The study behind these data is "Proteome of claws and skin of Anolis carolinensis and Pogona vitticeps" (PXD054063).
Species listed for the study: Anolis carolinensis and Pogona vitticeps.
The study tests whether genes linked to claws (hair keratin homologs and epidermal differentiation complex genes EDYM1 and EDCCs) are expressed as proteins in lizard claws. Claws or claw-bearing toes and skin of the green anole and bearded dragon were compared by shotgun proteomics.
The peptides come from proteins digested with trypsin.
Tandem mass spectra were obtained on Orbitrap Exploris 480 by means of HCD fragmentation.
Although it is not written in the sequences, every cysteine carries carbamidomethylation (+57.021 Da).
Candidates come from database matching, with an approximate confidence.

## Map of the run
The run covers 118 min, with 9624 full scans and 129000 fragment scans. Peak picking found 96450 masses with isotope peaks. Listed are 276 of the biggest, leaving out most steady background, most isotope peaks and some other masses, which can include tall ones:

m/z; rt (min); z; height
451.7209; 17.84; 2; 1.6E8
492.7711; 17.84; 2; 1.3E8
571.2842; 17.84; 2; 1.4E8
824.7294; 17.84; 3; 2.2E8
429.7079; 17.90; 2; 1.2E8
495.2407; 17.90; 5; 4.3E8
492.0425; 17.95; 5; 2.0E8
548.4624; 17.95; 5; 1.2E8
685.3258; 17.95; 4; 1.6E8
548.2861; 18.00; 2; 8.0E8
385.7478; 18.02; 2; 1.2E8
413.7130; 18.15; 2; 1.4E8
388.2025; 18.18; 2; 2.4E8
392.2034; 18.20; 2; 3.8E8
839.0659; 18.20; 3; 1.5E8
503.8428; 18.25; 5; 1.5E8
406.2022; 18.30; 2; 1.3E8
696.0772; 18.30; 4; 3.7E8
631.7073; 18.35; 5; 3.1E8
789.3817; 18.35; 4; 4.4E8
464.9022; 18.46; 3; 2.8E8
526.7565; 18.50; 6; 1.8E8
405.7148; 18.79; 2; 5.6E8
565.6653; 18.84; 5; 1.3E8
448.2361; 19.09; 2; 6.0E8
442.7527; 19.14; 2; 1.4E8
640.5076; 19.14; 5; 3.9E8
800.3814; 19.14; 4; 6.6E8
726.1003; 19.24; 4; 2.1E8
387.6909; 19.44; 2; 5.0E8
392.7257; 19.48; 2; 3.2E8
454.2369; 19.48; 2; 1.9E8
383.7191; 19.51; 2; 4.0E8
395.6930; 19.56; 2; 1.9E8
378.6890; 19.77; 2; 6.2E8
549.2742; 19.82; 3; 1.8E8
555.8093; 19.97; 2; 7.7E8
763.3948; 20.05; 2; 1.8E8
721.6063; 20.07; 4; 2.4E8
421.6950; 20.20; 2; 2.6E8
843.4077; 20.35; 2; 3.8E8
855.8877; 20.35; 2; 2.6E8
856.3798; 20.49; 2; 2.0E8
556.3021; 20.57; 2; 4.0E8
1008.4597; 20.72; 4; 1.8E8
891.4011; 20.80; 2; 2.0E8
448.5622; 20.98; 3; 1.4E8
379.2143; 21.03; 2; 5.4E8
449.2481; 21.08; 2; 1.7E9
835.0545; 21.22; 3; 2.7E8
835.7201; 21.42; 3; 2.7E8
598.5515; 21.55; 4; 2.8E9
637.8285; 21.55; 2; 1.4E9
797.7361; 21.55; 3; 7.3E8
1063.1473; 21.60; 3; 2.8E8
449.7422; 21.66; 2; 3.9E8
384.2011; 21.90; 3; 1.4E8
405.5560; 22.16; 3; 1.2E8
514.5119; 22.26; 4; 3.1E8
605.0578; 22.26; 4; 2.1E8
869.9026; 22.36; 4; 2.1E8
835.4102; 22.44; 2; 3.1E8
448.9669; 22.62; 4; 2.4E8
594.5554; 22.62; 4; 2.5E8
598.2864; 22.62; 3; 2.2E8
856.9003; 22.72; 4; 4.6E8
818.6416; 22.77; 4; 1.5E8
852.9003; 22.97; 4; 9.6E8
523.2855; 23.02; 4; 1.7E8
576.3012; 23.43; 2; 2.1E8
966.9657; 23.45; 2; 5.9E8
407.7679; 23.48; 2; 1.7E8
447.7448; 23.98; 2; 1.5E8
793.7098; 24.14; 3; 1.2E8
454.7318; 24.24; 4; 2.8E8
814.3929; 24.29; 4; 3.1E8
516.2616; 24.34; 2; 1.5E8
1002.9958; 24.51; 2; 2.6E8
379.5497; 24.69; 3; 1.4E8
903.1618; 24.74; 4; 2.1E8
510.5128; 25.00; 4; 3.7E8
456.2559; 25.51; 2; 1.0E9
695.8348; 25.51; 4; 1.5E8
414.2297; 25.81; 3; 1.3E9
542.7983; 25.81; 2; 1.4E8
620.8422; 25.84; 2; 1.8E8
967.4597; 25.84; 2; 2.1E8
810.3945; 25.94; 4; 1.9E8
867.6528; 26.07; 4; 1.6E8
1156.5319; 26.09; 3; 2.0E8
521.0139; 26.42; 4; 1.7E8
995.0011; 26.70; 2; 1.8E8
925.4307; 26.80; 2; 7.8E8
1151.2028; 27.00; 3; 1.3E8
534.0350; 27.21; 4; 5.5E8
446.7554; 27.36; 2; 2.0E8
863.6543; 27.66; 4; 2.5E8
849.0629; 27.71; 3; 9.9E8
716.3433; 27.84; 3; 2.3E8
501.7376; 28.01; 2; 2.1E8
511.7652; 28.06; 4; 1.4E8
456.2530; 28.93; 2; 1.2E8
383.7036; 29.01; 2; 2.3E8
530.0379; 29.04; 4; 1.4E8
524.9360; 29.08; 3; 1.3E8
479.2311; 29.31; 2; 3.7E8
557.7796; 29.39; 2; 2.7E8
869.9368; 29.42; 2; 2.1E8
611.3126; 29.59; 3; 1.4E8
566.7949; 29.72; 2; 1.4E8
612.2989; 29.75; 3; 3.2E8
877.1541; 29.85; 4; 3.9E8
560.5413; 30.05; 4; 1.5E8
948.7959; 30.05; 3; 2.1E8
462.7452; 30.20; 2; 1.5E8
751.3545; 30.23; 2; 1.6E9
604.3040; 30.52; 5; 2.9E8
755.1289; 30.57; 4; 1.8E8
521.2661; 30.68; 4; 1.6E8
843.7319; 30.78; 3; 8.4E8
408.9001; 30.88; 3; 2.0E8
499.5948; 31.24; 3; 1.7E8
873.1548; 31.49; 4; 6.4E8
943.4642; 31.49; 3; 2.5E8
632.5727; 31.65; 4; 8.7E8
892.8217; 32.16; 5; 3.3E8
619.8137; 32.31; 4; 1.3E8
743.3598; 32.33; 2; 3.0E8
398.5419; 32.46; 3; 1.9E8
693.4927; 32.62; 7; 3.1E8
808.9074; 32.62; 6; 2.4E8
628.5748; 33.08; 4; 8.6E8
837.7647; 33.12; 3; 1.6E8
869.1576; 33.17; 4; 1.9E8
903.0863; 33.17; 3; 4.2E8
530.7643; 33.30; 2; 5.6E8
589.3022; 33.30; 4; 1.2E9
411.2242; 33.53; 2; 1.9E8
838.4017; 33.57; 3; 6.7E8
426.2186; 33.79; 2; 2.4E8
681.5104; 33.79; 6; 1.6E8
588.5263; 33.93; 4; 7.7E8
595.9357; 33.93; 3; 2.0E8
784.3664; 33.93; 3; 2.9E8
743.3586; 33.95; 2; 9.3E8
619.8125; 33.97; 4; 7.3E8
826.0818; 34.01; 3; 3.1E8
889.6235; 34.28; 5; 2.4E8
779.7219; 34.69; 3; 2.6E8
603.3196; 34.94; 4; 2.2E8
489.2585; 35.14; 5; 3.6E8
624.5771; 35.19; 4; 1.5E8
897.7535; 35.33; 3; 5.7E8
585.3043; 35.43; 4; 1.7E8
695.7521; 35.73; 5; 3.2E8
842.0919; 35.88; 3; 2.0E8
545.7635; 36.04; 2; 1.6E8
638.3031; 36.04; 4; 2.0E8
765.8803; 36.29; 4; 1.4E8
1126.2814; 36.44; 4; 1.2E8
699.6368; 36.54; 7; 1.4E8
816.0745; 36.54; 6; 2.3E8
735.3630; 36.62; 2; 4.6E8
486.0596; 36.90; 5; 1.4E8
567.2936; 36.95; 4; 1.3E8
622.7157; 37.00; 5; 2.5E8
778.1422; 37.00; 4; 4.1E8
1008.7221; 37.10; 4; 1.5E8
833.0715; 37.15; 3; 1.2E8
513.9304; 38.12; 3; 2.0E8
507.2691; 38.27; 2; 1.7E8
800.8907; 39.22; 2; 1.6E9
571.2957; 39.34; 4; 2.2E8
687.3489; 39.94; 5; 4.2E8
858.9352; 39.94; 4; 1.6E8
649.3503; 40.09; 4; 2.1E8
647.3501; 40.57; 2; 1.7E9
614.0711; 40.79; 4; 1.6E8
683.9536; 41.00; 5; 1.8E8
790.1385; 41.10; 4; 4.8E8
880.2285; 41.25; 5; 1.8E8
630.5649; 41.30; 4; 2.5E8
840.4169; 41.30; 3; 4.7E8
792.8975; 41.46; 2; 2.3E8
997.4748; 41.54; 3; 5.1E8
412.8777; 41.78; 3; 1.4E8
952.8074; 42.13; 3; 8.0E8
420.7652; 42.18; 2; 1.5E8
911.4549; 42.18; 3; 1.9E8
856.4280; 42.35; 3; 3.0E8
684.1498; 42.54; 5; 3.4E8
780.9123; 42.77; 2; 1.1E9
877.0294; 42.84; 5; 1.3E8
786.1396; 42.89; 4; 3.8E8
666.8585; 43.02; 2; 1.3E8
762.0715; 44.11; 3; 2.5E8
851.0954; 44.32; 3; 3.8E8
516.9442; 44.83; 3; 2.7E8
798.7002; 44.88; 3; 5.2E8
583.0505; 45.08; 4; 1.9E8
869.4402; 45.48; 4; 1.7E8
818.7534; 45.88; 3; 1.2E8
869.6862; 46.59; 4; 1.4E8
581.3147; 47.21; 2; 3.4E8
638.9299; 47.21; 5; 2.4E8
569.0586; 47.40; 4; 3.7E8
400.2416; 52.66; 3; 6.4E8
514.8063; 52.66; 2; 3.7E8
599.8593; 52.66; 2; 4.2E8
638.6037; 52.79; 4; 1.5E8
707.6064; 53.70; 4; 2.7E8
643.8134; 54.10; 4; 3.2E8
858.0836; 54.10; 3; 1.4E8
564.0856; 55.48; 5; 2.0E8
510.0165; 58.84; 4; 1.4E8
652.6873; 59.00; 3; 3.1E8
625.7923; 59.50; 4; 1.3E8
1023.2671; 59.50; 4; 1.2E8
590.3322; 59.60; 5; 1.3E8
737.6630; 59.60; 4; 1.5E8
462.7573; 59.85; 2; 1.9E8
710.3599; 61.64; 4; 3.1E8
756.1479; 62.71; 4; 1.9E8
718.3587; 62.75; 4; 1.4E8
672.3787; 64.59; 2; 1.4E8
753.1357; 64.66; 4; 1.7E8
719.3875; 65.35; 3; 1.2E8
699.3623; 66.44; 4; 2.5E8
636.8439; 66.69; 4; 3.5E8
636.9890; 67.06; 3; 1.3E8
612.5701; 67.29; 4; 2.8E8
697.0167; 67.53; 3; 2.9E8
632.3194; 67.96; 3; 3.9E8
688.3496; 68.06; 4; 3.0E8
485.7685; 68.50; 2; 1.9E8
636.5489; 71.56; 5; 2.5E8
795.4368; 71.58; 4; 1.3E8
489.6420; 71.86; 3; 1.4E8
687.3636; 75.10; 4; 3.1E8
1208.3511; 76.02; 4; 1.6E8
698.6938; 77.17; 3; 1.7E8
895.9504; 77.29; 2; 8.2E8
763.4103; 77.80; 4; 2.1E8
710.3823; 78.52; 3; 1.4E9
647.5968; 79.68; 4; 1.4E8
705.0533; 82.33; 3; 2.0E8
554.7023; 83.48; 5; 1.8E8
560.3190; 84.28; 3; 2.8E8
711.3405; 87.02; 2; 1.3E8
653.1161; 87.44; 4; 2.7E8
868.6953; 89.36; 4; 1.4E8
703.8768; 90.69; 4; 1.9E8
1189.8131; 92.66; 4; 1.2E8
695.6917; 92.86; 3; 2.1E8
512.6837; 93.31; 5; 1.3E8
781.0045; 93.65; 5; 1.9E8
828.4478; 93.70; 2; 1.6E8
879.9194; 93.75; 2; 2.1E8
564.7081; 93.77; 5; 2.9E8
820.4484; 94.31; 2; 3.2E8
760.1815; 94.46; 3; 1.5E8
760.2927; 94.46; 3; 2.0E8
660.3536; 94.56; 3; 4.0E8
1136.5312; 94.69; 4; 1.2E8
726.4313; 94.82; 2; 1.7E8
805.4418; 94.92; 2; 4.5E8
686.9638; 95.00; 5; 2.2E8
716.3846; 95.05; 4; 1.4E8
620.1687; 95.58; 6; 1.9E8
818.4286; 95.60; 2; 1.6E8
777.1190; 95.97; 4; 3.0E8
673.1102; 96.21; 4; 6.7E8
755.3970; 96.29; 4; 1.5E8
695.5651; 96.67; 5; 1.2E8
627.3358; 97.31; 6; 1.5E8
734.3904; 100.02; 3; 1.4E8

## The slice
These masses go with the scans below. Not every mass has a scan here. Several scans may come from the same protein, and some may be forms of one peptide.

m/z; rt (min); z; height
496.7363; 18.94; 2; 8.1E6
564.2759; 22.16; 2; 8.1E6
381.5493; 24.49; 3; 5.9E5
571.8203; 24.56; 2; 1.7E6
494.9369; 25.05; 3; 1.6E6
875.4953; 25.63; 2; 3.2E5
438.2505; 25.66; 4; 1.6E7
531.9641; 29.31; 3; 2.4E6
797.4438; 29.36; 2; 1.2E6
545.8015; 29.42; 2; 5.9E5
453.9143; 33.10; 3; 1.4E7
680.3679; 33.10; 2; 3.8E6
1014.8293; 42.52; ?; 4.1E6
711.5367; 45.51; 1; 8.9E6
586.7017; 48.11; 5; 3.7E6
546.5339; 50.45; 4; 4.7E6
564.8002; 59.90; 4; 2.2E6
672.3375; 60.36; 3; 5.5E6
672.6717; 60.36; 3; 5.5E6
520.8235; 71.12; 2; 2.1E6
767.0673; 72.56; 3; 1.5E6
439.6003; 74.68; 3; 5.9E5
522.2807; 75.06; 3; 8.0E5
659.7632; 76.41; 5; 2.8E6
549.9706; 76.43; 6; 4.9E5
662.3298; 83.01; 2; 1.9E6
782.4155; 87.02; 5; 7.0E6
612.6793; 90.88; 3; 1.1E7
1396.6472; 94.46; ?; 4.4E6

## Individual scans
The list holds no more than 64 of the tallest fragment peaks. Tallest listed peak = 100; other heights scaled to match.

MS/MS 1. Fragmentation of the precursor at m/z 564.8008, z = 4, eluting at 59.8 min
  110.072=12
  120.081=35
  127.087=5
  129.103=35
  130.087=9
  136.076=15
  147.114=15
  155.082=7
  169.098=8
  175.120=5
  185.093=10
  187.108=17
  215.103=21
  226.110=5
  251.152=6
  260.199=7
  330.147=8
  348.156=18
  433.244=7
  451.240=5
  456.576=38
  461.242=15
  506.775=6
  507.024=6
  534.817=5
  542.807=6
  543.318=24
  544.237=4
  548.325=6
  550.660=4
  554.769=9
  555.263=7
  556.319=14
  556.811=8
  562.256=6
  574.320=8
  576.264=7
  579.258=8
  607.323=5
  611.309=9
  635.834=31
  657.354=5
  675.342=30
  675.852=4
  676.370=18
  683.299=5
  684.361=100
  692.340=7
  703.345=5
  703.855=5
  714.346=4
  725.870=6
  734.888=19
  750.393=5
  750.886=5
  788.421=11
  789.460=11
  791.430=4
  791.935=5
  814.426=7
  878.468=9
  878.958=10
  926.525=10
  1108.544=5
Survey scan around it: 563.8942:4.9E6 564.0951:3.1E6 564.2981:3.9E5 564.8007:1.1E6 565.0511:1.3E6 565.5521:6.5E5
Peak assignments:
* 147.11 = y1
* 260.20 = y2
* 548.33 = y4
* 789.46 = y6
* 926.53 = y7
* 542.81 = y9(2+)
* 607.32 = y10(2+)
* 635.83 = y11(2+)
* 684.36 = y12(2+)
* 456.58 = y12(3+)
* 734.89 = y13(2+)
* 791.43 = y14(2+)
* 215.10 = b2
* 562.26 = b5
* 675.34 = b6
* 788.42 = b7
* 129.10 = y1-18
* 130.09 = y1-17
* 675.85 = y12-17(2+)
* 725.87 = y13-18(2+)
* 544.24 = b5-18
* 187.11 = a2
* 127.09 = PG-28 internal
* 155.08 = PG internal
* 185.09 = PS internal
* 251.15 = HL internal
* 330.15 = PSY-18 internal
* 348.16 = PSY internal
* 461.24 = PSYL internal
* 579.26 = PGESAH internal
* 110.07 = immonium H
* 136.08 = immonium Y
* 791.94 = y14(2+)+i
Putative IDs:
- VDPSYLLTPGESAHLQCKIK (99%)
Protein: Titin (TTN, A0ABM5EUM0)

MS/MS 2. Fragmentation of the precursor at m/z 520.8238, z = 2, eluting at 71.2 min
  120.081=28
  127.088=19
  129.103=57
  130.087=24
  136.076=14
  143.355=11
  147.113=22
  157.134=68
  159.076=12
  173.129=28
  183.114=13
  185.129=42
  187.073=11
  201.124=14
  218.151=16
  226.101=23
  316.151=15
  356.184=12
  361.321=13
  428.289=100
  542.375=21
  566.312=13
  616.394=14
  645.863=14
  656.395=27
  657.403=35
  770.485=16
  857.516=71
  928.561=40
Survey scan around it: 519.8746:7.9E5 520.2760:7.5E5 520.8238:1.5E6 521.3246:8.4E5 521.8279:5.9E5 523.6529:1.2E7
Peak assignments:
* 147.11 = y1
* 218.15 = y2
* 428.29 = y4
* 656.40 = y6
* 185.13 = b2
* 129.10 = y1-18
* 130.09 = y1-17
* 201.12 = y2-17
* 157.13 = a2
* 316.15 = SLD internal
Putative IDs:
- IASLDIPLAK (99%)
Protein: Titin (TTN, A0ABM5EUM0)

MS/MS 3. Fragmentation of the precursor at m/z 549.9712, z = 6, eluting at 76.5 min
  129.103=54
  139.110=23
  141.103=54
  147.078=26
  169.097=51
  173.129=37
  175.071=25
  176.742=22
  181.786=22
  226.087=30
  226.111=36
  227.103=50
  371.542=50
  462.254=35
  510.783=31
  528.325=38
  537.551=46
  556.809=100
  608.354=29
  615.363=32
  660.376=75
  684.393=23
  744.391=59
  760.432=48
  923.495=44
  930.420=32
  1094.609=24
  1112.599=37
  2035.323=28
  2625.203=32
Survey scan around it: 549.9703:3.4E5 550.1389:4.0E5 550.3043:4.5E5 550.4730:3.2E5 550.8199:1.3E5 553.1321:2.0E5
Peak assignments:
* 528.33 = y5
* 615.36 = y6
* 744.39 = y7
* 1112.60 = y11
* 556.81 = y11(2+)
* 371.54 = y11(3+)
* 608.35 = y17(3+)
* 175.07 = b2
* 923.50 = b9
* 462.25 = b9(2+)
* 510.78 = b10(2+)
* 1094.61 = y11-18
* 147.08 = a2
* 141.10 = AP-28 internal
* 169.10 = AP internal
* 227.10 = PE internal
Putative IDs:
- SSITLHVNAPEPPEIVKELQPATVESGKPAR (90%)
Protein: Titin (TTN, A0ABM5EUM0)

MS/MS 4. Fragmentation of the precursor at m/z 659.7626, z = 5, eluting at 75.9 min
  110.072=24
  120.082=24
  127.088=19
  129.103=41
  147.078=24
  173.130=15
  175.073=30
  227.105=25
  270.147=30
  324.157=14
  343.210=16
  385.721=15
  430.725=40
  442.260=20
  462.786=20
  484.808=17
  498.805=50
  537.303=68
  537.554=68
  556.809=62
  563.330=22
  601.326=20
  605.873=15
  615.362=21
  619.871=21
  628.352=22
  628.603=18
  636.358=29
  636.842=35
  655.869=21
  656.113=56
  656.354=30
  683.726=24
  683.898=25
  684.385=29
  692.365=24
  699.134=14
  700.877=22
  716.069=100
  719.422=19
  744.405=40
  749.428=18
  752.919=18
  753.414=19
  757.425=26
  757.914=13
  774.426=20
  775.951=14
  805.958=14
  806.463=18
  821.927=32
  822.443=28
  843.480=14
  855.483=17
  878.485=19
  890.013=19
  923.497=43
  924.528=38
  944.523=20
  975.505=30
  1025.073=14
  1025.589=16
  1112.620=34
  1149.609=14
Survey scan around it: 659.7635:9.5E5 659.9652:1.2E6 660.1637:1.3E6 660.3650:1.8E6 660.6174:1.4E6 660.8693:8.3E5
Same neutral mass as scan 3, at another charge. Shared peaks include scan 3's b2, b9, y6, y7, y11 and y11(2+).
Peak assignments:
* 343.21 = y3
* 615.36 = y6
* 744.41 = y7
* 843.48 = y8
* 944.52 = y9
* 1112.62 = y11
* 556.81 = y11(2+)
* 805.96 = y15(2+)
* 855.48 = y16(2+)
* 1025.07 = y19(2+)
* 683.73 = y19(3+)
* 716.07 = y20(3+)
* 175.07 = b2
* 923.50 = b9
* 1149.61 = b11
* 270.15 = b3-18
* 147.08 = a2
* 656.35 = p-17(5+)
* 324.16 = PEP internal
* 110.07 = immonium H
* 806.46 = y15(2+)+i
Putative IDs:
- SSITLHVNAPEPPEIVKELQPATVESGKPAR (90%)
Protein: Titin (TTN, A0ABM5EUM0)

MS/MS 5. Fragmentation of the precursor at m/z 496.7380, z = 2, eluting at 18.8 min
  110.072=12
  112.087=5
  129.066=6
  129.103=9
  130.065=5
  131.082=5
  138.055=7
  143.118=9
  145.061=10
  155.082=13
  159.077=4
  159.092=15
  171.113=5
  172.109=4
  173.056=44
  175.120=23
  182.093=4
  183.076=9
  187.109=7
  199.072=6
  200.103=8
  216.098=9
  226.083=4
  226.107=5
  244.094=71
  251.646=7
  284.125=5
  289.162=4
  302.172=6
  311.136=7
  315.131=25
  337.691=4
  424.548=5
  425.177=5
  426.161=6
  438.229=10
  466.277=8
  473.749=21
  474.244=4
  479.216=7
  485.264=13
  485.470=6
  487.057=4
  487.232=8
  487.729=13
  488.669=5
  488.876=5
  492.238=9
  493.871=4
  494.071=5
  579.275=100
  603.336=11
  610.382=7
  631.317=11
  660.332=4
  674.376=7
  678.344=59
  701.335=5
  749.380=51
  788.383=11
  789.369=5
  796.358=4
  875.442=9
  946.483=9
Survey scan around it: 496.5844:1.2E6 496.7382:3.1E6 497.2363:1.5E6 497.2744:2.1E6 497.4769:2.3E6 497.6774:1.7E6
Peak assignments:
* 175.12 = y1
* 492.24 = y4
* 579.28 = y5
* 678.34 = y6
* 749.38 = y7
* 173.06 = b2
* 244.09 = b3
* 315.13 = b4
* 660.33 = y6-18
* 226.08 = b3-18
* 145.06 = a2
* 216.10 = a3
* 487.73 = p-18(2+)
* 129.07 = GA internal
* 143.12 = AV-28 internal
* 171.11 = AV internal
* 187.11 = VS internal
* 200.10 = GAA internal
* 112.09 = immonium R-17
Putative IDs:
- DGAAVSSTER (99%)
Protein: Titin (TTN, A0ABM5EUM0)

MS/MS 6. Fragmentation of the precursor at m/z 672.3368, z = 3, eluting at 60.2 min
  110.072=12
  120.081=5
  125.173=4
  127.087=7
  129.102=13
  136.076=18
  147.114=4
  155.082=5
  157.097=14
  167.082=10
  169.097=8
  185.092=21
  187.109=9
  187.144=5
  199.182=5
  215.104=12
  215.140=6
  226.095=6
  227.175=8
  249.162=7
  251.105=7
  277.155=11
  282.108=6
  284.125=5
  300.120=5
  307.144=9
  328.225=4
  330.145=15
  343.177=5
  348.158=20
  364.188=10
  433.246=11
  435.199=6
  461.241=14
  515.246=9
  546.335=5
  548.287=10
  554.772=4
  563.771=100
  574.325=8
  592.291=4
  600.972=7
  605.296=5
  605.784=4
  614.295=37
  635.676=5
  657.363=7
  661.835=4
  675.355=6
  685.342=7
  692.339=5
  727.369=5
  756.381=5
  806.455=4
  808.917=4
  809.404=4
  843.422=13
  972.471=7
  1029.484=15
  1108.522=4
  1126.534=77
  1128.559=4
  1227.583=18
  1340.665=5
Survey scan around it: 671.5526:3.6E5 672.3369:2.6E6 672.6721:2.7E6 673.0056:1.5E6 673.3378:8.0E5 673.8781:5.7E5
Relative to scan 1, this peptide measures about 241.19 Da lighter. Recurring here: that scan's b2 and y1. Shifted by that mass, divided by the ion's charge: that scan's y4 to 307.14 (y2 here), y6 to 548.29 (y4 here), y7 to 685.34 (y5 here), y11(2+) to 515.25 (y9(2+) here), y12(2+) to 563.77 (y10(2+) here).
Peak assignments:
* 147.11 = y1
* 307.14 = y2
* 435.20 = y3
* 548.29 = y4
* 685.34 = y5
* 343.18 = y5(2+)
* 756.38 = y6
* 843.42 = y7
* 972.47 = y8
* 1029.48 = y9
* 515.25 = y9(2+)
* 1126.53 = y10
* 563.77 = y10(2+)
* 1227.58 = y11
* 614.30 = y11(2+)
* 1340.67 = y12
* 808.92 = y14(2+)
* 600.97 = y16(3+)
* 215.10 = b2
* 129.10 = y1-18
* 1108.52 = y10-18
* 554.77 = y10-18(2+)
* 605.30 = y11-18(2+)
* 605.78 = y11-17(2+)
* 661.84 = y12-18(2+)
* 187.11 = a2
* 127.09 = PG-28 internal
* 155.08 = PG internal
* 157.10 = PS-28 internal
* 167.08 = PS-18 internal
* 185.09 = PS internal
* 187.14 = LT-28 internal
* 199.18 = LL-28 internal
* 215.14 = LT internal
* 227.18 = LL internal
* 249.16 = YL-28 internal
* 251.11 = SY internal
* 277.16 = YL internal
* 282.11 = DPS-18 internal
* 284.13 = PGE internal
* 300.12 = DPS internal
* 328.23 = LLT internal
* 330.15 = PSY-18 internal
* 348.16 = PSY internal
* 364.19 = SYL internal
* 461.24 = PSYL internal
* 574.33 = PSYLL internal
* 110.07 = immonium H
* 136.08 = immonium Y
Putative IDs:
- VDPSYLLTPGESAHLQCK (99%)
Protein: Titin (TTN, A0ABM5EUM0)

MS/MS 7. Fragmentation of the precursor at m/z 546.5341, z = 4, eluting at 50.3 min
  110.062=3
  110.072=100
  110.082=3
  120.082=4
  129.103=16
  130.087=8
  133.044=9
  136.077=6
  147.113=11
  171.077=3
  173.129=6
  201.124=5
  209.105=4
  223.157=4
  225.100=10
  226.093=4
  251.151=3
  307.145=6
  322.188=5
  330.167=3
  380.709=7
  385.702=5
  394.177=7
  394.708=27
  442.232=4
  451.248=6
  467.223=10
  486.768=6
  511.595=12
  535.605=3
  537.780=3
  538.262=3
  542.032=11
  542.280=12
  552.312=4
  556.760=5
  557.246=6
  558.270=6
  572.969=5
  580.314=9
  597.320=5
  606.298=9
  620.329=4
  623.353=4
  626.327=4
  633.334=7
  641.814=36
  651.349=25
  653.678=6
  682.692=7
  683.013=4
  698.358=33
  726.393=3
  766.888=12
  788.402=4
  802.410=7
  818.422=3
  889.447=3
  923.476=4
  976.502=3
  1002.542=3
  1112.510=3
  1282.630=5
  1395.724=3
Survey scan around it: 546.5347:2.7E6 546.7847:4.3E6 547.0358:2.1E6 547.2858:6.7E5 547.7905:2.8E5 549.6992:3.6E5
Peak assignments:
* 147.11 = y1
* 307.15 = y2
* 394.18 = y3
* 557.25 = y4
* 442.23 = y7(2+)
* 1112.51 = y9
* 556.76 = y9(2+)
* 606.30 = y10(2+)
* 1282.63 = y11
* 641.81 = y11(2+)
* 1395.72 = y12
* 698.36 = y12(2+)
* 766.89 = y13(2+)
* 511.60 = y13(3+)
* 802.41 = y14(2+)
* 572.97 = y15(3+)
* 923.48 = y16(2+)
* 653.68 = y17(3+)
* 682.69 = y18(3+)
* 225.10 = b2
* 467.22 = b4
* 580.31 = b5
* 651.35 = b6
* 788.40 = b7
* 394.71 = b7(2+)
* 451.25 = b8(2+)
* 486.77 = b9(2+)
* 597.32 = b16(3+)
* 626.33 = b17(3+)
* 129.10 = y1-18
* 130.09 = y1-17
* 633.33 = b6-18
* 385.70 = b7-18(2+)
* 552.31 = a5
* 623.35 = a6
* 542.03 = p-18(4+)
* 542.28 = p-17(4+)
* 173.13 = SL-28 internal
* 201.12 = SL internal
* 209.11 = AH internal
* 223.16 = HL-28 internal
* 251.15 = HL internal
* 322.19 = IAH internal
* 330.17 = SLE internal
* 110.07 = immonium H
* 133.04 = immonium C(cam)
* 136.08 = immonium Y
Putative IDs:
- HSLEIAHLAVNDRGIYSCK (99%)
Protein: Titin (TTN, A0ABM5EUM0)

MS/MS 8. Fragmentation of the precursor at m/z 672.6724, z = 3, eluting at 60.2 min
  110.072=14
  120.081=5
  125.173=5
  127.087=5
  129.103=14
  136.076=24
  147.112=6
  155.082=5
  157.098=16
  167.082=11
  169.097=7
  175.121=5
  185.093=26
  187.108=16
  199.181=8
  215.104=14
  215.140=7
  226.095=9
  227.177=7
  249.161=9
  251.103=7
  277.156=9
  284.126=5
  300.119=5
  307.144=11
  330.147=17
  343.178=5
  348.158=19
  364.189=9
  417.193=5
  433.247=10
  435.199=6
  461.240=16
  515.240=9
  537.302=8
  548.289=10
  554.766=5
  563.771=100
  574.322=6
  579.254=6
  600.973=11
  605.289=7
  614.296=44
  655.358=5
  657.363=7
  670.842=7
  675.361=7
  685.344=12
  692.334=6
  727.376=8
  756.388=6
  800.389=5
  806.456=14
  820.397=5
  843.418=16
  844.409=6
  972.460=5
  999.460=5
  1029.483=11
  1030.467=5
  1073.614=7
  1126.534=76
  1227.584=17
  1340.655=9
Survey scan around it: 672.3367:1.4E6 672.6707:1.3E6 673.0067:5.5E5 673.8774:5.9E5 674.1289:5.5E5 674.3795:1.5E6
Peak assignments:
* 147.11 = y1
* 307.14 = y2
* 435.20 = y3
* 548.29 = y4
* 685.34 = y5
* 343.18 = y5(2+)
* 756.39 = y6
* 843.42 = y7
* 972.46 = y8
* 1029.48 = y9
* 515.24 = y9(2+)
* 1126.53 = y10
* 563.77 = y10(2+)
* 1227.58 = y11
* 614.30 = y11(2+)
* 670.84 = y12(2+)
* 727.38 = y13(2+)
* 600.97 = y16(3+)
* 215.10 = b2
* 129.10 = y1-18
* 417.19 = y3-18
* 554.77 = y10-18(2+)
* 605.29 = y11-18(2+)
* 187.11 = a2
* 127.09 = PG-28 internal
* 155.08 = PG internal
* 157.10 = PS-28 internal
* 167.08 = PS-18 internal
* 185.09 = PS internal
* 199.18 = LL-28 internal
* 215.14 = LT internal
* 227.18 = LL internal
* 249.16 = YL-28 internal
* 251.10 = SY internal
* 277.16 = YL internal
* 284.13 = PGE internal
* 300.12 = DPS internal
* 330.15 = PSY-18 internal
* 348.16 = PSY internal
* 364.19 = SYL internal
* 461.24 = PSYL internal
* 574.32 = PSYLL internal
* 579.25 = PGESAH internal
* 110.07 = immonium H
* 136.08 = immonium Y
Putative IDs:
- VDPSYLLTPGESAHLQCK selected as M+1 (99%)
Protein: Titin (TTN, A0ABM5EUM0)

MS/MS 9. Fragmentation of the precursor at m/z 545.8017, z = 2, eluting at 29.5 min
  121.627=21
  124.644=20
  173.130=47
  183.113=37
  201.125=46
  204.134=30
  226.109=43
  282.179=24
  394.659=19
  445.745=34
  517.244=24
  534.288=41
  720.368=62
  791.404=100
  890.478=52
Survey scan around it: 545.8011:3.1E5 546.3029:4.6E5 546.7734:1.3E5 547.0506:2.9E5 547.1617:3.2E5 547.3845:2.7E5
Peak assignments:
* 204.13 = y2
* 534.29 = y5
* 720.37 = y6
* 791.40 = y7
* 890.48 = y8
* 445.75 = y8(2+)
* 201.13 = b2
* 183.11 = b2-18
* 282.18 = b3-18
* 173.13 = a2
* 517.24 = WSKD internal
Putative IDs:
- VTVAWSKDGK (99%)
Protein: Titin (TTN, A0ABM5EUM0)

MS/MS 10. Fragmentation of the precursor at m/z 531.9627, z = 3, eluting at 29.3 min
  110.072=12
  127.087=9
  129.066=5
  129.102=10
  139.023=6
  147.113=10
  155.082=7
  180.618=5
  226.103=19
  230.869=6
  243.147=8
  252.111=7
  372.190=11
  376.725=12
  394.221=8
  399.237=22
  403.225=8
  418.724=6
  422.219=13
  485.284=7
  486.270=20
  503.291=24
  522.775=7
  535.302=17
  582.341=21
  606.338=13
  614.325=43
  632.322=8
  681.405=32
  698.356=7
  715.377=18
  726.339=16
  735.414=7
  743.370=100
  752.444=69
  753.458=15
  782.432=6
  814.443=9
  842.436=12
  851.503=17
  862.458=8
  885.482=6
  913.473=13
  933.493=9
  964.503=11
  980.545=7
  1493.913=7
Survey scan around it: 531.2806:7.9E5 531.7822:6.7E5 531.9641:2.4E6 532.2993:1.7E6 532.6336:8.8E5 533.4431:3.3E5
Peak assignments:
* 147.11 = y1
* 582.34 = y5
* 681.41 = y6
* 752.44 = y7
* 376.73 = y7(2+)
* 851.50 = y8
* 980.55 = y9
* 399.24 = b3
* 486.27 = b4
* 614.33 = b5
* 743.37 = b6
* 372.19 = b6(2+)
* 842.44 = b7
* 913.47 = b8
* 632.32 = b11(2+)
* 129.10 = y1-18
* 735.41 = y7-17
* 127.09 = b2-17(2+)
* 726.34 = b6-17
* 715.38 = b13-18(2+)
* 814.44 = a7
* 885.48 = a8
* 252.11 = NH internal
* 110.07 = immonium H
Putative IDs:
- RLESQEVAVNHLAK (99%)
Protein: Titin (TTN, A0ABM5EUM0)

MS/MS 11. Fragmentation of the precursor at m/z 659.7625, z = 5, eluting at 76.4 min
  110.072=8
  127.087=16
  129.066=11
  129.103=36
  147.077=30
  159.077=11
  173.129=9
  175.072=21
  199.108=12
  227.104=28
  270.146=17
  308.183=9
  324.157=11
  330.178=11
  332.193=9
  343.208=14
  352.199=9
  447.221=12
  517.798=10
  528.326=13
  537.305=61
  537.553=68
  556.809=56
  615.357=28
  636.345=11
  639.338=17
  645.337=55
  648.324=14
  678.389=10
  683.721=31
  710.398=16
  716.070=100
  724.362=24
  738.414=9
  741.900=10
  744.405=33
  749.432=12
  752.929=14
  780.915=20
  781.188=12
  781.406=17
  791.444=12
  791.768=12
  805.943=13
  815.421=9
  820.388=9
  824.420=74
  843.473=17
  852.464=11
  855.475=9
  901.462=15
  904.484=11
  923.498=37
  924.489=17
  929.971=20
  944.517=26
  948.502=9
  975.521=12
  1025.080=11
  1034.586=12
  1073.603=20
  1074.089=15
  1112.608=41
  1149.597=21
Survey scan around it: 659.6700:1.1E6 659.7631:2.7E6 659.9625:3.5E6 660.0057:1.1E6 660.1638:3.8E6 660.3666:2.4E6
The same precursor as scan 4 and at about the same time. Shared peaks include that scan's y9, y11, y11(2+), y15(2+), y16(2+), y19(2+), y19(3+) and y20(3+).
Peak assignments:
* 343.21 = y3
* 528.33 = y5
* 615.36 = y6
* 308.18 = y6(2+)
* 744.41 = y7
* 843.47 = y8
* 944.52 = y9
* 1112.61 = y11
* 556.81 = y11(2+)
* 741.90 = y14(2+)
* 805.94 = y15(2+)
* 855.48 = y16(2+)
* 1025.08 = y19(2+)
* 683.72 = y19(3+)
* 1073.60 = y20(2+)
* 716.07 = y20(3+)
* 791.44 = y22(3+)
* 175.07 = b2
* 639.34 = b6
* 738.41 = b7
* 852.46 = b8
* 923.50 = b9
* 1149.60 = b11
* 270.15 = b3-18
* 147.08 = a2
* 199.11 = PE-28 internal
* 227.10 = PE internal
* 324.16 = PEP internal
* 352.20 = TLH internal
* 110.07 = immonium H
Putative IDs:
- SSITLHVNAPEPPEIVKELQPATVESGKPAR (99%)
Protein: Titin (TTN, A0ABM5EUM0)

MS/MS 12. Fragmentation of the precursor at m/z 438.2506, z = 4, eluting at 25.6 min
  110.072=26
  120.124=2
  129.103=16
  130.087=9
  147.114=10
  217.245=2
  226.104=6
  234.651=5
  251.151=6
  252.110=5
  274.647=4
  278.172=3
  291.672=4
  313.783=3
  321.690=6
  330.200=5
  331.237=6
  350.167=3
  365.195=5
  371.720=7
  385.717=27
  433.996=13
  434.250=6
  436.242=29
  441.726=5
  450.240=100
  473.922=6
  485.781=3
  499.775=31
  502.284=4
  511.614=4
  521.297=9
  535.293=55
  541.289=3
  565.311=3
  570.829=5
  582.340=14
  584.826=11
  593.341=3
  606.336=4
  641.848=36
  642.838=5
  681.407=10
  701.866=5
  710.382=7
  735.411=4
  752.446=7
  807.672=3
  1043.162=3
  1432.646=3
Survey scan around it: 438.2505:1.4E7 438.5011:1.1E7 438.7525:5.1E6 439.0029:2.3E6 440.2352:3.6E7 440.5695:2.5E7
Against scan 10, the neutral mass is about 156.11 Da heavier. Recurring here: that scan's y1, y5, y6 and y7. Shifted by that mass, divided by the ion's charge: scan 10's b6(2+) to 450.24 (b7(2+) here), b11(2+) to 710.38 (b12(2+) here).
Peak assignments:
* 147.11 = y1
* 331.24 = y3
* 234.65 = y4(2+)
* 582.34 = y5
* 291.67 = y5(2+)
* 681.41 = y6
* 752.45 = y7
* 278.17 = b4(2+)
* 321.69 = b5(2+)
* 385.72 = b6(2+)
* 450.24 = b7(2+)
* 499.78 = b8(2+)
* 535.29 = b9(2+)
* 584.83 = b10(2+)
* 641.85 = b11(2+)
* 710.38 = b12(2+)
* 473.92 = b12(3+)
* 511.61 = b13(3+)
* 129.10 = y1-18
* 130.09 = y1-17
* 565.31 = y5-17
* 735.41 = y7-17
* 441.73 = b7-17(2+)
* 701.87 = b12-17(2+)
* 434.00 = p-17(4+)
* 251.15 = HL internal
* 252.11 = NH internal
* 365.20 = NHL internal
* 110.07 = immonium H
* 434.25 = p-17(4+)+i
Putative IDs:
- RRLESQEVAVNHLAK (99%)
Protein: Titin (TTN, A0ABM5EUM0)

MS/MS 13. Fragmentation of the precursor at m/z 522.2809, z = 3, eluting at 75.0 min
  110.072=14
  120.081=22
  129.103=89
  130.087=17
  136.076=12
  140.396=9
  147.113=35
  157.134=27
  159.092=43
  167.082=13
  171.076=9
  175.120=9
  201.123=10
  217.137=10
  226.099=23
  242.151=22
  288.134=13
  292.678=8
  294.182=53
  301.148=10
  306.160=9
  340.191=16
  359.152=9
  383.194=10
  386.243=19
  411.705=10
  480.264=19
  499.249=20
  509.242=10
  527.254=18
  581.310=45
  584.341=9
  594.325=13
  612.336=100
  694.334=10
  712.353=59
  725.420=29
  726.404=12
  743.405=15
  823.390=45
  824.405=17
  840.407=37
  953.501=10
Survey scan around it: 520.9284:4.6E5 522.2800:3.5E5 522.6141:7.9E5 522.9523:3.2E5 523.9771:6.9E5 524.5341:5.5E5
Peak assignments:
* 147.11 = y1
* 294.18 = y2
* 480.26 = y3
* 581.31 = y4
* 712.35 = y5
* 840.41 = y6
* 953.50 = y7
* 386.24 = b4
* 242.15 = b5(2+)
* 612.34 = b6
* 725.42 = b7
* 129.10 = y1-18
* 130.09 = y1-17
* 694.33 = y5-18
* 823.39 = y6-17
* 411.71 = y6-18(2+)
* 594.33 = b6-18
* 584.34 = a6
* 288.13 = TW internal
* 120.08 = immonium F
* 159.09 = immonium W
Putative IDs:
- IKGSPEIQMTWFK (99%)
Protein: Titin (TTN, A0ABM5EUM0)

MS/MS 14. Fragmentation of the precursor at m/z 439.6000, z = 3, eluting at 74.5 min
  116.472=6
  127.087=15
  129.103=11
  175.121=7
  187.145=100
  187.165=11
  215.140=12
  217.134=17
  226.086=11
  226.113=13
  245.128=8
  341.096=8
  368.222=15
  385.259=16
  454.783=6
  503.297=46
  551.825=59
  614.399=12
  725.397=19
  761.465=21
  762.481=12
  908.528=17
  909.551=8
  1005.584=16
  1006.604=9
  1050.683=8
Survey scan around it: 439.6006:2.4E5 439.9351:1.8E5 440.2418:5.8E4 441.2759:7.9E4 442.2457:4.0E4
Peak assignments:
* 175.12 = y1
* 385.26 = y3
* 614.40 = y5
* 761.47 = y6
* 908.53 = y7
* 1005.58 = y8
* 503.30 = y8(2+)
* 551.83 = y9(2+)
* 215.14 = b2
* 368.22 = y3-17
* 187.15 = a2
* 217.13 = PF-28 internal
* 245.13 = PF internal
Putative IDs:
- TLPPFFTKPLR (99%)
Protein: Titin (TTN, A0ABM5EUM0)

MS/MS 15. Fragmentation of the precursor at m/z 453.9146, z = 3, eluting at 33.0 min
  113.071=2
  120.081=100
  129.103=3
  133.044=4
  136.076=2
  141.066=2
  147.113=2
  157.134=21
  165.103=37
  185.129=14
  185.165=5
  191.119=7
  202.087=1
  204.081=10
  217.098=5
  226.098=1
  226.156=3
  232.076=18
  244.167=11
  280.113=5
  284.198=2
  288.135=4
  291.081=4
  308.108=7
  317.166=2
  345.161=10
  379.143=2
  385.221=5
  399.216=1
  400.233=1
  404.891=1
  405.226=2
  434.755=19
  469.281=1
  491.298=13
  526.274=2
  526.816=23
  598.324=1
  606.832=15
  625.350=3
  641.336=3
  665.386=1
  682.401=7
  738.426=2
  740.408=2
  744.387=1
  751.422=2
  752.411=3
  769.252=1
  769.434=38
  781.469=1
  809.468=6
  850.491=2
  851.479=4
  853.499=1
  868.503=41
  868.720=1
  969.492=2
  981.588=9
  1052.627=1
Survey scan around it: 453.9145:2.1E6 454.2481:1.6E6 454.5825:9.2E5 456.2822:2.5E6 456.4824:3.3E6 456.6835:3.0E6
Peak assignments:
* 147.11 = y1
* 244.17 = y2
* 469.28 = y4
* 682.40 = y6
* 769.43 = y7
* 385.22 = y7(2+)
* 868.50 = y8
* 434.76 = y8(2+)
* 981.59 = y9
* 491.30 = y9(2+)
* 1052.63 = y10
* 526.82 = y10(2+)
* 606.83 = y11(2+)
* 404.89 = y11(3+)
* 308.11 = b2
* 379.14 = b3
* 129.10 = y1-18
* 226.16 = y2-18
* 751.42 = y7-18
* 752.41 = y7-17
* 850.49 = y8-18
* 851.48 = y8-17
* 598.32 = y11-17(2+)
* 280.11 = a2
* 157.13 = AI-28 internal
* 185.13 = AI internal
* 204.08 = CA-28 internal
* 232.08 = CA internal
* 284.20 = AIV internal
* 345.16 = CAI internal
* 400.23 = VSGR internal
* 120.08 = immonium F
* 133.04 = immonium C(cam)
* 405.23 = y11(3+)+i
Putative IDs:
- FCAIVSGRPQPK (99%)
Protein: Titin (TTN, A0ABM5EUM0)

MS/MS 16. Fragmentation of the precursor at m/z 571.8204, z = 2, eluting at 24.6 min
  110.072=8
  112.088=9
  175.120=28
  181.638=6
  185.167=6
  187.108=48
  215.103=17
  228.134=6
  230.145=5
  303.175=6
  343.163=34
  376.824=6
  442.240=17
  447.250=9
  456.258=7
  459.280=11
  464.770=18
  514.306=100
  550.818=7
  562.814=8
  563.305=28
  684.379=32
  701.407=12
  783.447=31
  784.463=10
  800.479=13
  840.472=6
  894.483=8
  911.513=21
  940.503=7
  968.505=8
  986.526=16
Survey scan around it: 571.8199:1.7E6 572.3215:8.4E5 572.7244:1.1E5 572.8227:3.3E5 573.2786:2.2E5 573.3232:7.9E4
Peak assignments:
* 175.12 = y1
* 303.18 = y2
* 459.28 = y3
* 701.41 = y5
* 800.48 = y6
* 464.77 = y7(2+)
* 514.31 = y8(2+)
* 215.10 = b2
* 343.16 = b3
* 840.47 = b7
* 968.51 = b8
* 684.38 = y5-17
* 783.45 = y6-17
* 911.51 = y7-17
* 456.26 = y7-17(2+)
* 187.11 = a2
* 562.81 = p-18(2+)
* 563.31 = p-17(2+)
* 228.13 = VQ internal
* 112.09 = immonium R-17
Putative IDs:
- DVQVIERQR (99%)
Protein: Titin (TTN, A0ABM5EUM0)

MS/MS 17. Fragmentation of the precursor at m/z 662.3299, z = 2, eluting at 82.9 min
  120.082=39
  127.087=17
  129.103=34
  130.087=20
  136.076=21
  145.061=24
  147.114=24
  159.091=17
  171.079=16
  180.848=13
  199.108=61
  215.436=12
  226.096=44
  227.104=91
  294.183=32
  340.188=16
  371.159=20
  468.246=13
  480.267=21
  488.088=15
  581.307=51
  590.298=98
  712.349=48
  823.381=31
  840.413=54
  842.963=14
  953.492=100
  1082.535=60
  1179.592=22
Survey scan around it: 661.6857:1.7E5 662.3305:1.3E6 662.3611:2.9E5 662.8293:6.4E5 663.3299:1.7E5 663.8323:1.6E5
Against scan 13, the neutral mass is about 241.18 Da lighter. The peaks in common include that scan's y1, y2, y3, y4, y5, y6 and y7. Moved by the same mass: scan 13's b4 to 145.06 (b2 here), b6 to 371.16 (b4 here).
Peak assignments:
* 147.11 = y1
* 294.18 = y2
* 480.27 = y3
* 581.31 = y4
* 712.35 = y5
* 840.41 = y6
* 953.49 = y7
* 1082.54 = y8
* 1179.59 = y9
* 590.30 = y9(2+)
* 145.06 = b2
* 371.16 = b4
* 129.10 = y1-18
* 130.09 = y1-17
* 823.38 = y6-17
* 468.25 = y7-18(2+)
* 199.11 = PE-28 internal
* 227.10 = PE internal
* 340.19 = PEI internal
* 120.08 = immonium F
* 159.09 = immonium W
Putative IDs:
- GSPEIQMTWFK (99%)
Protein: Titin (TTN, A0ABM5EUM0)

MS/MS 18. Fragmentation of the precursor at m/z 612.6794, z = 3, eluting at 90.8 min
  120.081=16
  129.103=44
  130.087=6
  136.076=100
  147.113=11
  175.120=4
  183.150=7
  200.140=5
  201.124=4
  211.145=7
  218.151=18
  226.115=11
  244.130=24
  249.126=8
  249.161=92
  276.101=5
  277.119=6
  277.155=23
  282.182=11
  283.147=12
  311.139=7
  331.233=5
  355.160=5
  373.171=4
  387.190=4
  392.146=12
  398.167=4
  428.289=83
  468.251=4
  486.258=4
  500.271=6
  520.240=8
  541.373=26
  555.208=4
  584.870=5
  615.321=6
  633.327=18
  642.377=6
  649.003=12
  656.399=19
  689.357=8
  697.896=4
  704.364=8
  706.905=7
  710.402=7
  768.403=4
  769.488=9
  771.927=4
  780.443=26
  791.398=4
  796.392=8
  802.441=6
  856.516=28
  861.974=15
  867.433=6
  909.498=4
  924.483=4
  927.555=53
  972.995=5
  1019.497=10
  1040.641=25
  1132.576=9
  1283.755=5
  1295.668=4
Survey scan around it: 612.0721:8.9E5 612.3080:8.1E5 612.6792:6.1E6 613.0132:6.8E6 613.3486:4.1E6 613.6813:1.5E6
Relative to scan 2, this peptide measures about 795.38 Da heavier. Shared peaks include scan 2's y1, y2, y4 and y6.
Peak assignments:
* 147.11 = y1
* 218.15 = y2
* 331.23 = y3
* 428.29 = y4
* 541.37 = y5
* 656.40 = y6
* 769.49 = y7
* 856.52 = y8
* 927.56 = y9
* 1040.64 = y10
* 584.87 = y11(2+)
* 1283.76 = y12
* 706.91 = y13(2+)
* 780.44 = y14(2+)
* 861.97 = y15(2+)
* 277.16 = b2
* 796.39 = b6
* 1295.67 = b11
* 129.10 = y1-18
* 130.09 = y1-17
* 200.14 = y2-18
* 201.12 = y2-17
* 697.90 = y13-18(2+)
* 771.93 = y14-17(2+)
* 249.16 = a2
* 183.15 = IP-28 internal
* 211.15 = IP internal
* 244.13 = DK internal
* 249.13 = FE-28 internal
* 277.12 = FE internal
* 282.18 = PLA internal
* 283.15 = YF-28 internal
* 311.14 = YF internal
* 355.16 = EDK-18 internal
* 373.17 = EDK internal
* 387.19 = ASLD internal
* 392.15 = FED internal
* 486.26 = EDKI internal
* 520.24 = FEDK internal
* 555.21 = YFED internal
* 120.08 = immonium F
* 136.08 = immonium Y
Putative IDs:
- IYFEDKIASLDIPLAK (99%)
Protein: Titin (TTN, A0ABM5EUM0)

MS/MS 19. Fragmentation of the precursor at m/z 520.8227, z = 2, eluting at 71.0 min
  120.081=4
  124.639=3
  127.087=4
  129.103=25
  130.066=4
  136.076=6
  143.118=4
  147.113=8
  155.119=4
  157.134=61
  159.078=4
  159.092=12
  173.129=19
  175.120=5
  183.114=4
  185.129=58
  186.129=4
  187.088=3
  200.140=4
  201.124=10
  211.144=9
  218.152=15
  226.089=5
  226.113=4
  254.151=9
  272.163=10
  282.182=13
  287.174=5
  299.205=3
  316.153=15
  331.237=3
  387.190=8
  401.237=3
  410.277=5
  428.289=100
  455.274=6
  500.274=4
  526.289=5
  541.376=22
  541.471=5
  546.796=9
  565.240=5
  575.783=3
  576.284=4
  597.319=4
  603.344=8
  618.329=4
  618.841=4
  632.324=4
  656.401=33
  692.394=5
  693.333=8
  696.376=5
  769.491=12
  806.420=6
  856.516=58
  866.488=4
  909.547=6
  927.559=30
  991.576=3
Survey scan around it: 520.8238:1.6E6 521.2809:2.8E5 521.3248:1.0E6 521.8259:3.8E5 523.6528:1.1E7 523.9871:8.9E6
The same precursor as scan 2 and at about the same time. The peaks in common include that scan's b2, y1, y2, y4 and y6.
Peak assignments:
* 147.11 = y1
* 218.15 = y2
* 331.24 = y3
* 428.29 = y4
* 541.38 = y5
* 656.40 = y6
* 769.49 = y7
* 856.52 = y8
* 927.56 = y9
* 185.13 = b2
* 272.16 = b3
* 500.27 = b5
* 129.10 = y1-18
* 200.14 = y2-18
* 201.12 = y2-17
* 410.28 = y4-18
* 909.55 = y9-18
* 455.27 = y9-18(2+)
* 254.15 = b3-18
* 692.39 = b7-18
* 157.13 = a2
* 159.08 = AS internal
* 211.14 = IP internal
* 282.18 = PLA internal
* 316.15 = SLD internal
* 387.19 = ASLD internal
Putative IDs:
- IASLDIPLAK (99%)
Protein: Titin (TTN, A0ABM5EUM0)

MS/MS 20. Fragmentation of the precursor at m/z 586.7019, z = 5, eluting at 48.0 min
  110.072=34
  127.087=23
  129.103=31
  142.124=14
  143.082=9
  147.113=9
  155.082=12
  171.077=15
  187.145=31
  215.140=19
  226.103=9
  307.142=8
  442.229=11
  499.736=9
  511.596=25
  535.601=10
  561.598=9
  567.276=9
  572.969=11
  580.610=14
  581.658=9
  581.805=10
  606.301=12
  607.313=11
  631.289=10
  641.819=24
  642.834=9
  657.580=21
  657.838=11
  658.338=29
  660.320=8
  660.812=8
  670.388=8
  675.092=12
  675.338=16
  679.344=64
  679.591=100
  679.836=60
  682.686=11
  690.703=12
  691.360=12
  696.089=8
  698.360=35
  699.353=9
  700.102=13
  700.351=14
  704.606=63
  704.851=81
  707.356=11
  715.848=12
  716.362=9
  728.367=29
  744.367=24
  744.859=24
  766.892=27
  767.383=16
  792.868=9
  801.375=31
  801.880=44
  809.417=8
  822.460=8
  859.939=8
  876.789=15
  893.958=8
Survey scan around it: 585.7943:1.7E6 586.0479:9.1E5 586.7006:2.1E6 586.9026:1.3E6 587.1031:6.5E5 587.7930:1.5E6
Peak assignments:
* 147.11 = y1
* 307.14 = y2
* 442.23 = y7(2+)
* 499.74 = y8(2+)
* 606.30 = y10(2+)
* 641.82 = y11(2+)
* 698.36 = y12(2+)
* 766.89 = y13(2+)
* 511.60 = y13(3+)
* 572.97 = y15(3+)
* 728.37 = y19(3+)
* 215.14 = b2
* 767.38 = b14(2+)
* 682.69 = b19(3+)
* 129.10 = y1-18
* 187.15 = a2
* 110.07 = immonium H
Putative IDs:
- ITSSDNKHSLEIAHLAVNDRGIYSCK selected as M+1 (65%)
- ITSSDN[Deamidated]KHSLEIAHLAVNDRGIYSCK (20%)
Protein: Titin (TTN, A0ABM5EUM0)

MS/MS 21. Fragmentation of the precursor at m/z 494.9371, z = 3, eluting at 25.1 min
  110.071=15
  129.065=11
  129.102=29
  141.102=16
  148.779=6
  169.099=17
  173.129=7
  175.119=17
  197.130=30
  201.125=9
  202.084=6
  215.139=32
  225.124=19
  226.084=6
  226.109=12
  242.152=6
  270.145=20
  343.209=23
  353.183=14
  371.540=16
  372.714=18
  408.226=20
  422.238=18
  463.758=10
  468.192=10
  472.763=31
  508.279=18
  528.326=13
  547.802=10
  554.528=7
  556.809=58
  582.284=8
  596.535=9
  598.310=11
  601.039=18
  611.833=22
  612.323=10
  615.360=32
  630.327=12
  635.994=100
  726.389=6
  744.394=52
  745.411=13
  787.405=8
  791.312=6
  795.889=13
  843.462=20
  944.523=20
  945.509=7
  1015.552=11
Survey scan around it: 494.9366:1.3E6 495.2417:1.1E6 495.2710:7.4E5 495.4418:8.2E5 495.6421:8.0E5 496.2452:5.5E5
Against scan 11, this peptide measures about 1811.99 Da lighter. Shared peaks include that scan's y3, y5, y6, y7, y8, y9 and y11(2+).
Peak assignments:
* 175.12 = y1
* 343.21 = y3
* 528.33 = y5
* 615.36 = y6
* 744.39 = y7
* 843.46 = y8
* 422.24 = y8(2+)
* 944.52 = y9
* 472.76 = y9(2+)
* 1015.55 = y10
* 508.28 = y10(2+)
* 556.81 = y11(2+)
* 371.54 = y11(3+)
* 726.39 = y7-18
* 463.76 = y9-18(2+)
* 547.80 = y11-18(2+)
* 611.83 = y12-18(2+)
* 612.32 = y12-17(2+)
* 225.12 = b2-18
* 353.18 = b3-18
* 215.14 = a2
* 141.10 = PA-28 internal
* 169.10 = PA internal
* 173.13 = TV-28 internal
* 201.13 = TV internal
* 242.15 = LQ internal
* 270.15 = PAT internal
Putative IDs:
- ELQPATVESGKPAR (99%)
Protein: Titin (TTN, A0ABM5EUM0)

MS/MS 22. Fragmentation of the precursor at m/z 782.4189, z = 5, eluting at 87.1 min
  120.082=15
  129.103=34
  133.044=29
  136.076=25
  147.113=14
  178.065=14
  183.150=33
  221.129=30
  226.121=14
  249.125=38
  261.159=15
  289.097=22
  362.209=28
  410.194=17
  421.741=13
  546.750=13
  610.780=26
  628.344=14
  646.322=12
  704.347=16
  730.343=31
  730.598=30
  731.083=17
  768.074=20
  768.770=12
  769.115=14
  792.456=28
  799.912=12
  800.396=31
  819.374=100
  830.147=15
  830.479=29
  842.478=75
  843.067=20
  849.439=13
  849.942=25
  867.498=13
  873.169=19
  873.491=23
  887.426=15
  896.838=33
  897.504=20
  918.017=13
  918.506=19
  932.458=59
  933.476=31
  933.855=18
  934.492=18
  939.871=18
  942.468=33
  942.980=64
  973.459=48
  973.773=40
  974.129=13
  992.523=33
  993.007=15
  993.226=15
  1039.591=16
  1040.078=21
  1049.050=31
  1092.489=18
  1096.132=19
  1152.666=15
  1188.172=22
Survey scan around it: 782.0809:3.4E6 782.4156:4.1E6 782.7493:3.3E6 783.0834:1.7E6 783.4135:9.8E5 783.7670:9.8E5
Peak assignments:
* 147.11 = y1
* 261.16 = y2
* 842.48 = y8
* 421.74 = y8(2+)
* 918.02 = y16(2+)
* 1039.59 = y18(2+)
* 1096.13 = y19(2+)
* 731.08 = y19(3+)
* 1152.67 = y20(2+)
* 768.77 = y20(3+)
* 1188.17 = y21(2+)
* 792.46 = y21(3+)
* 830.15 = y22(3+)
* 873.17 = y23(3+)
* 896.84 = y24(3+)
* 704.35 = b7
* 819.37 = b8
* 410.19 = b8(2+)
* 932.46 = b9
* 1092.49 = b10
* 546.75 = b10(2+)
* 610.78 = b11(2+)
* 973.46 = b18(2+)
* 942.47 = b25(3+)
* 129.10 = y1-18
* 628.34 = y6-18
* 226.12 = QP internal
* 289.10 = CQ internal
* 120.08 = immonium F
* 133.04 = immonium C(cam)
* 830.48 = y22(3+)+i
Putative IDs:
- ASNRFGADICQAELAIIDKPHFIKELQPVQSAVNK (99%)
Protein: Titin (TTN, A0ABM5EUM0)

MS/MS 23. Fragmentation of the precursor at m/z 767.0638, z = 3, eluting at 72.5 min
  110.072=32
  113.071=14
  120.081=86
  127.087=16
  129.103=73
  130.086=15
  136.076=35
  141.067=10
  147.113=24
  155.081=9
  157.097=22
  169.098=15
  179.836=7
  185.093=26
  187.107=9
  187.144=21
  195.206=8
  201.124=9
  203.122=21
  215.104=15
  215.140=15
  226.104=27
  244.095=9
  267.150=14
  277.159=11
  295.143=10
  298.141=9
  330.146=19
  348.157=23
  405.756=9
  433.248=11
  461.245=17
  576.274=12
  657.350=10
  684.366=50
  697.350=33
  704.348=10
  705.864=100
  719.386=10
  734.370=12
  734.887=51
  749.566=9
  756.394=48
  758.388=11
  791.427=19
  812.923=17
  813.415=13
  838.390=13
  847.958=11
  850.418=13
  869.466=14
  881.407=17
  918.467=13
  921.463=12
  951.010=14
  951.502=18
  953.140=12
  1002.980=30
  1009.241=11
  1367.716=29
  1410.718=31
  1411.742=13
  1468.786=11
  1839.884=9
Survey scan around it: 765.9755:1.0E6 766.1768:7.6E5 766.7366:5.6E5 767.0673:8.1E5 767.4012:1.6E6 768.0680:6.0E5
Peak assignments:
* 147.11 = y1
* 719.39 = y5
* 1410.72 = y12
* 705.86 = y12(2+)
* 756.39 = y13(2+)
* 812.92 = y14(2+)
* 869.47 = y15(2+)
* 951.01 = y16(2+)
* 215.10 = b2
* 734.37 = b14(2+)
* 129.10 = y1-18
* 130.09 = y1-17
* 697.35 = y12-17(2+)
* 187.11 = a2
* 330.15 = PSY-18 internal
* 348.16 = PSY internal
* 461.25 = PSYL internal
* 110.07 = immonium H
* 136.08 = immonium Y
Putative IDs:
- VDPSYLLTPGESAHLQCK[Carbamyl]IK (35%)
Protein: Titin (TTN, A0ABM5EUM0), if the peptide is right

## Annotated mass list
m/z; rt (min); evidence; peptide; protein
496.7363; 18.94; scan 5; DGAAVSSTER; TTN
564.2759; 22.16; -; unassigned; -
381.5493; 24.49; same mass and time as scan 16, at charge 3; DVQVIERQR; TTN
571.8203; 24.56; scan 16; DVQVIERQR; TTN
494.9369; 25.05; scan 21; ELQPATVESGKPAR; TTN
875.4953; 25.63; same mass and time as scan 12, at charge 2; RRLESQEVAVNHLAK; TTN
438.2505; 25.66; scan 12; RRLESQEVAVNHLAK; TTN
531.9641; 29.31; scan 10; RLESQEVAVNHLAK; TTN
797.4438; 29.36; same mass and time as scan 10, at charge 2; RLESQEVAVNHLAK; TTN
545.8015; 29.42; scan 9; VTVAWSKDGK; TTN
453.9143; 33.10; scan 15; FCAIVSGRPQPK; TTN
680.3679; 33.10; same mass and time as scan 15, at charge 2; FCAIVSGRPQPK; TTN
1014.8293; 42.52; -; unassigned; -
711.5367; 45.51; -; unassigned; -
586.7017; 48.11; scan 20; ITSSDNKHSLEIAHLAVNDRGIYSCK selected as M+1 (uncertain); TTN
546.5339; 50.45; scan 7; HSLEIAHLAVNDRGIYSCK; TTN
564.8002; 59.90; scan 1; VDPSYLLTPGESAHLQCKIK; TTN
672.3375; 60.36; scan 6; VDPSYLLTPGESAHLQCK; TTN
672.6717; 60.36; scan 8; VDPSYLLTPGESAHLQCK selected as M+1; TTN
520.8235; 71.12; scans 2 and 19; IASLDIPLAK; TTN
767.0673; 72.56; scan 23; VDPSYLLTPGESAHLQCK[Carbamyl]IK (only a guess); TTN, if the peptide is right
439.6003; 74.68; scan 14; TLPPFFTKPLR; TTN
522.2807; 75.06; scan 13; IKGSPEIQMTWFK; TTN
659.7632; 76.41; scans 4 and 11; SSITLHVNAPEPPEIVKELQPATVESGKPAR; TTN
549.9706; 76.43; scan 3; SSITLHVNAPEPPEIVKELQPATVESGKPAR; TTN
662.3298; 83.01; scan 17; GSPEIQMTWFK; TTN
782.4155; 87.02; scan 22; ASNRFGADICQAELAIIDKPHFIKELQPVQSAVNK; TTN
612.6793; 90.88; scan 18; IYFEDKIASLDIPLAK; TTN
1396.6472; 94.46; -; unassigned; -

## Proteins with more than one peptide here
- Scans 1, 2, 3, 4, 5, 6, 7, 8, 9, 10, 11, 12, 13, 14, 15, 16, 17, 18, 19, 20, 21 and 22: 18 peptides of Titin (TTN, A0ABM5EUM0). These scans cover residues 3101-3109, 3173-3215, 4654-4668, 4781-4790, 4793-4853, 4867-4876, 4886-4901, 4937-4967 and 5304-5314 of its 35318 residues. Scan 23 may belong here too.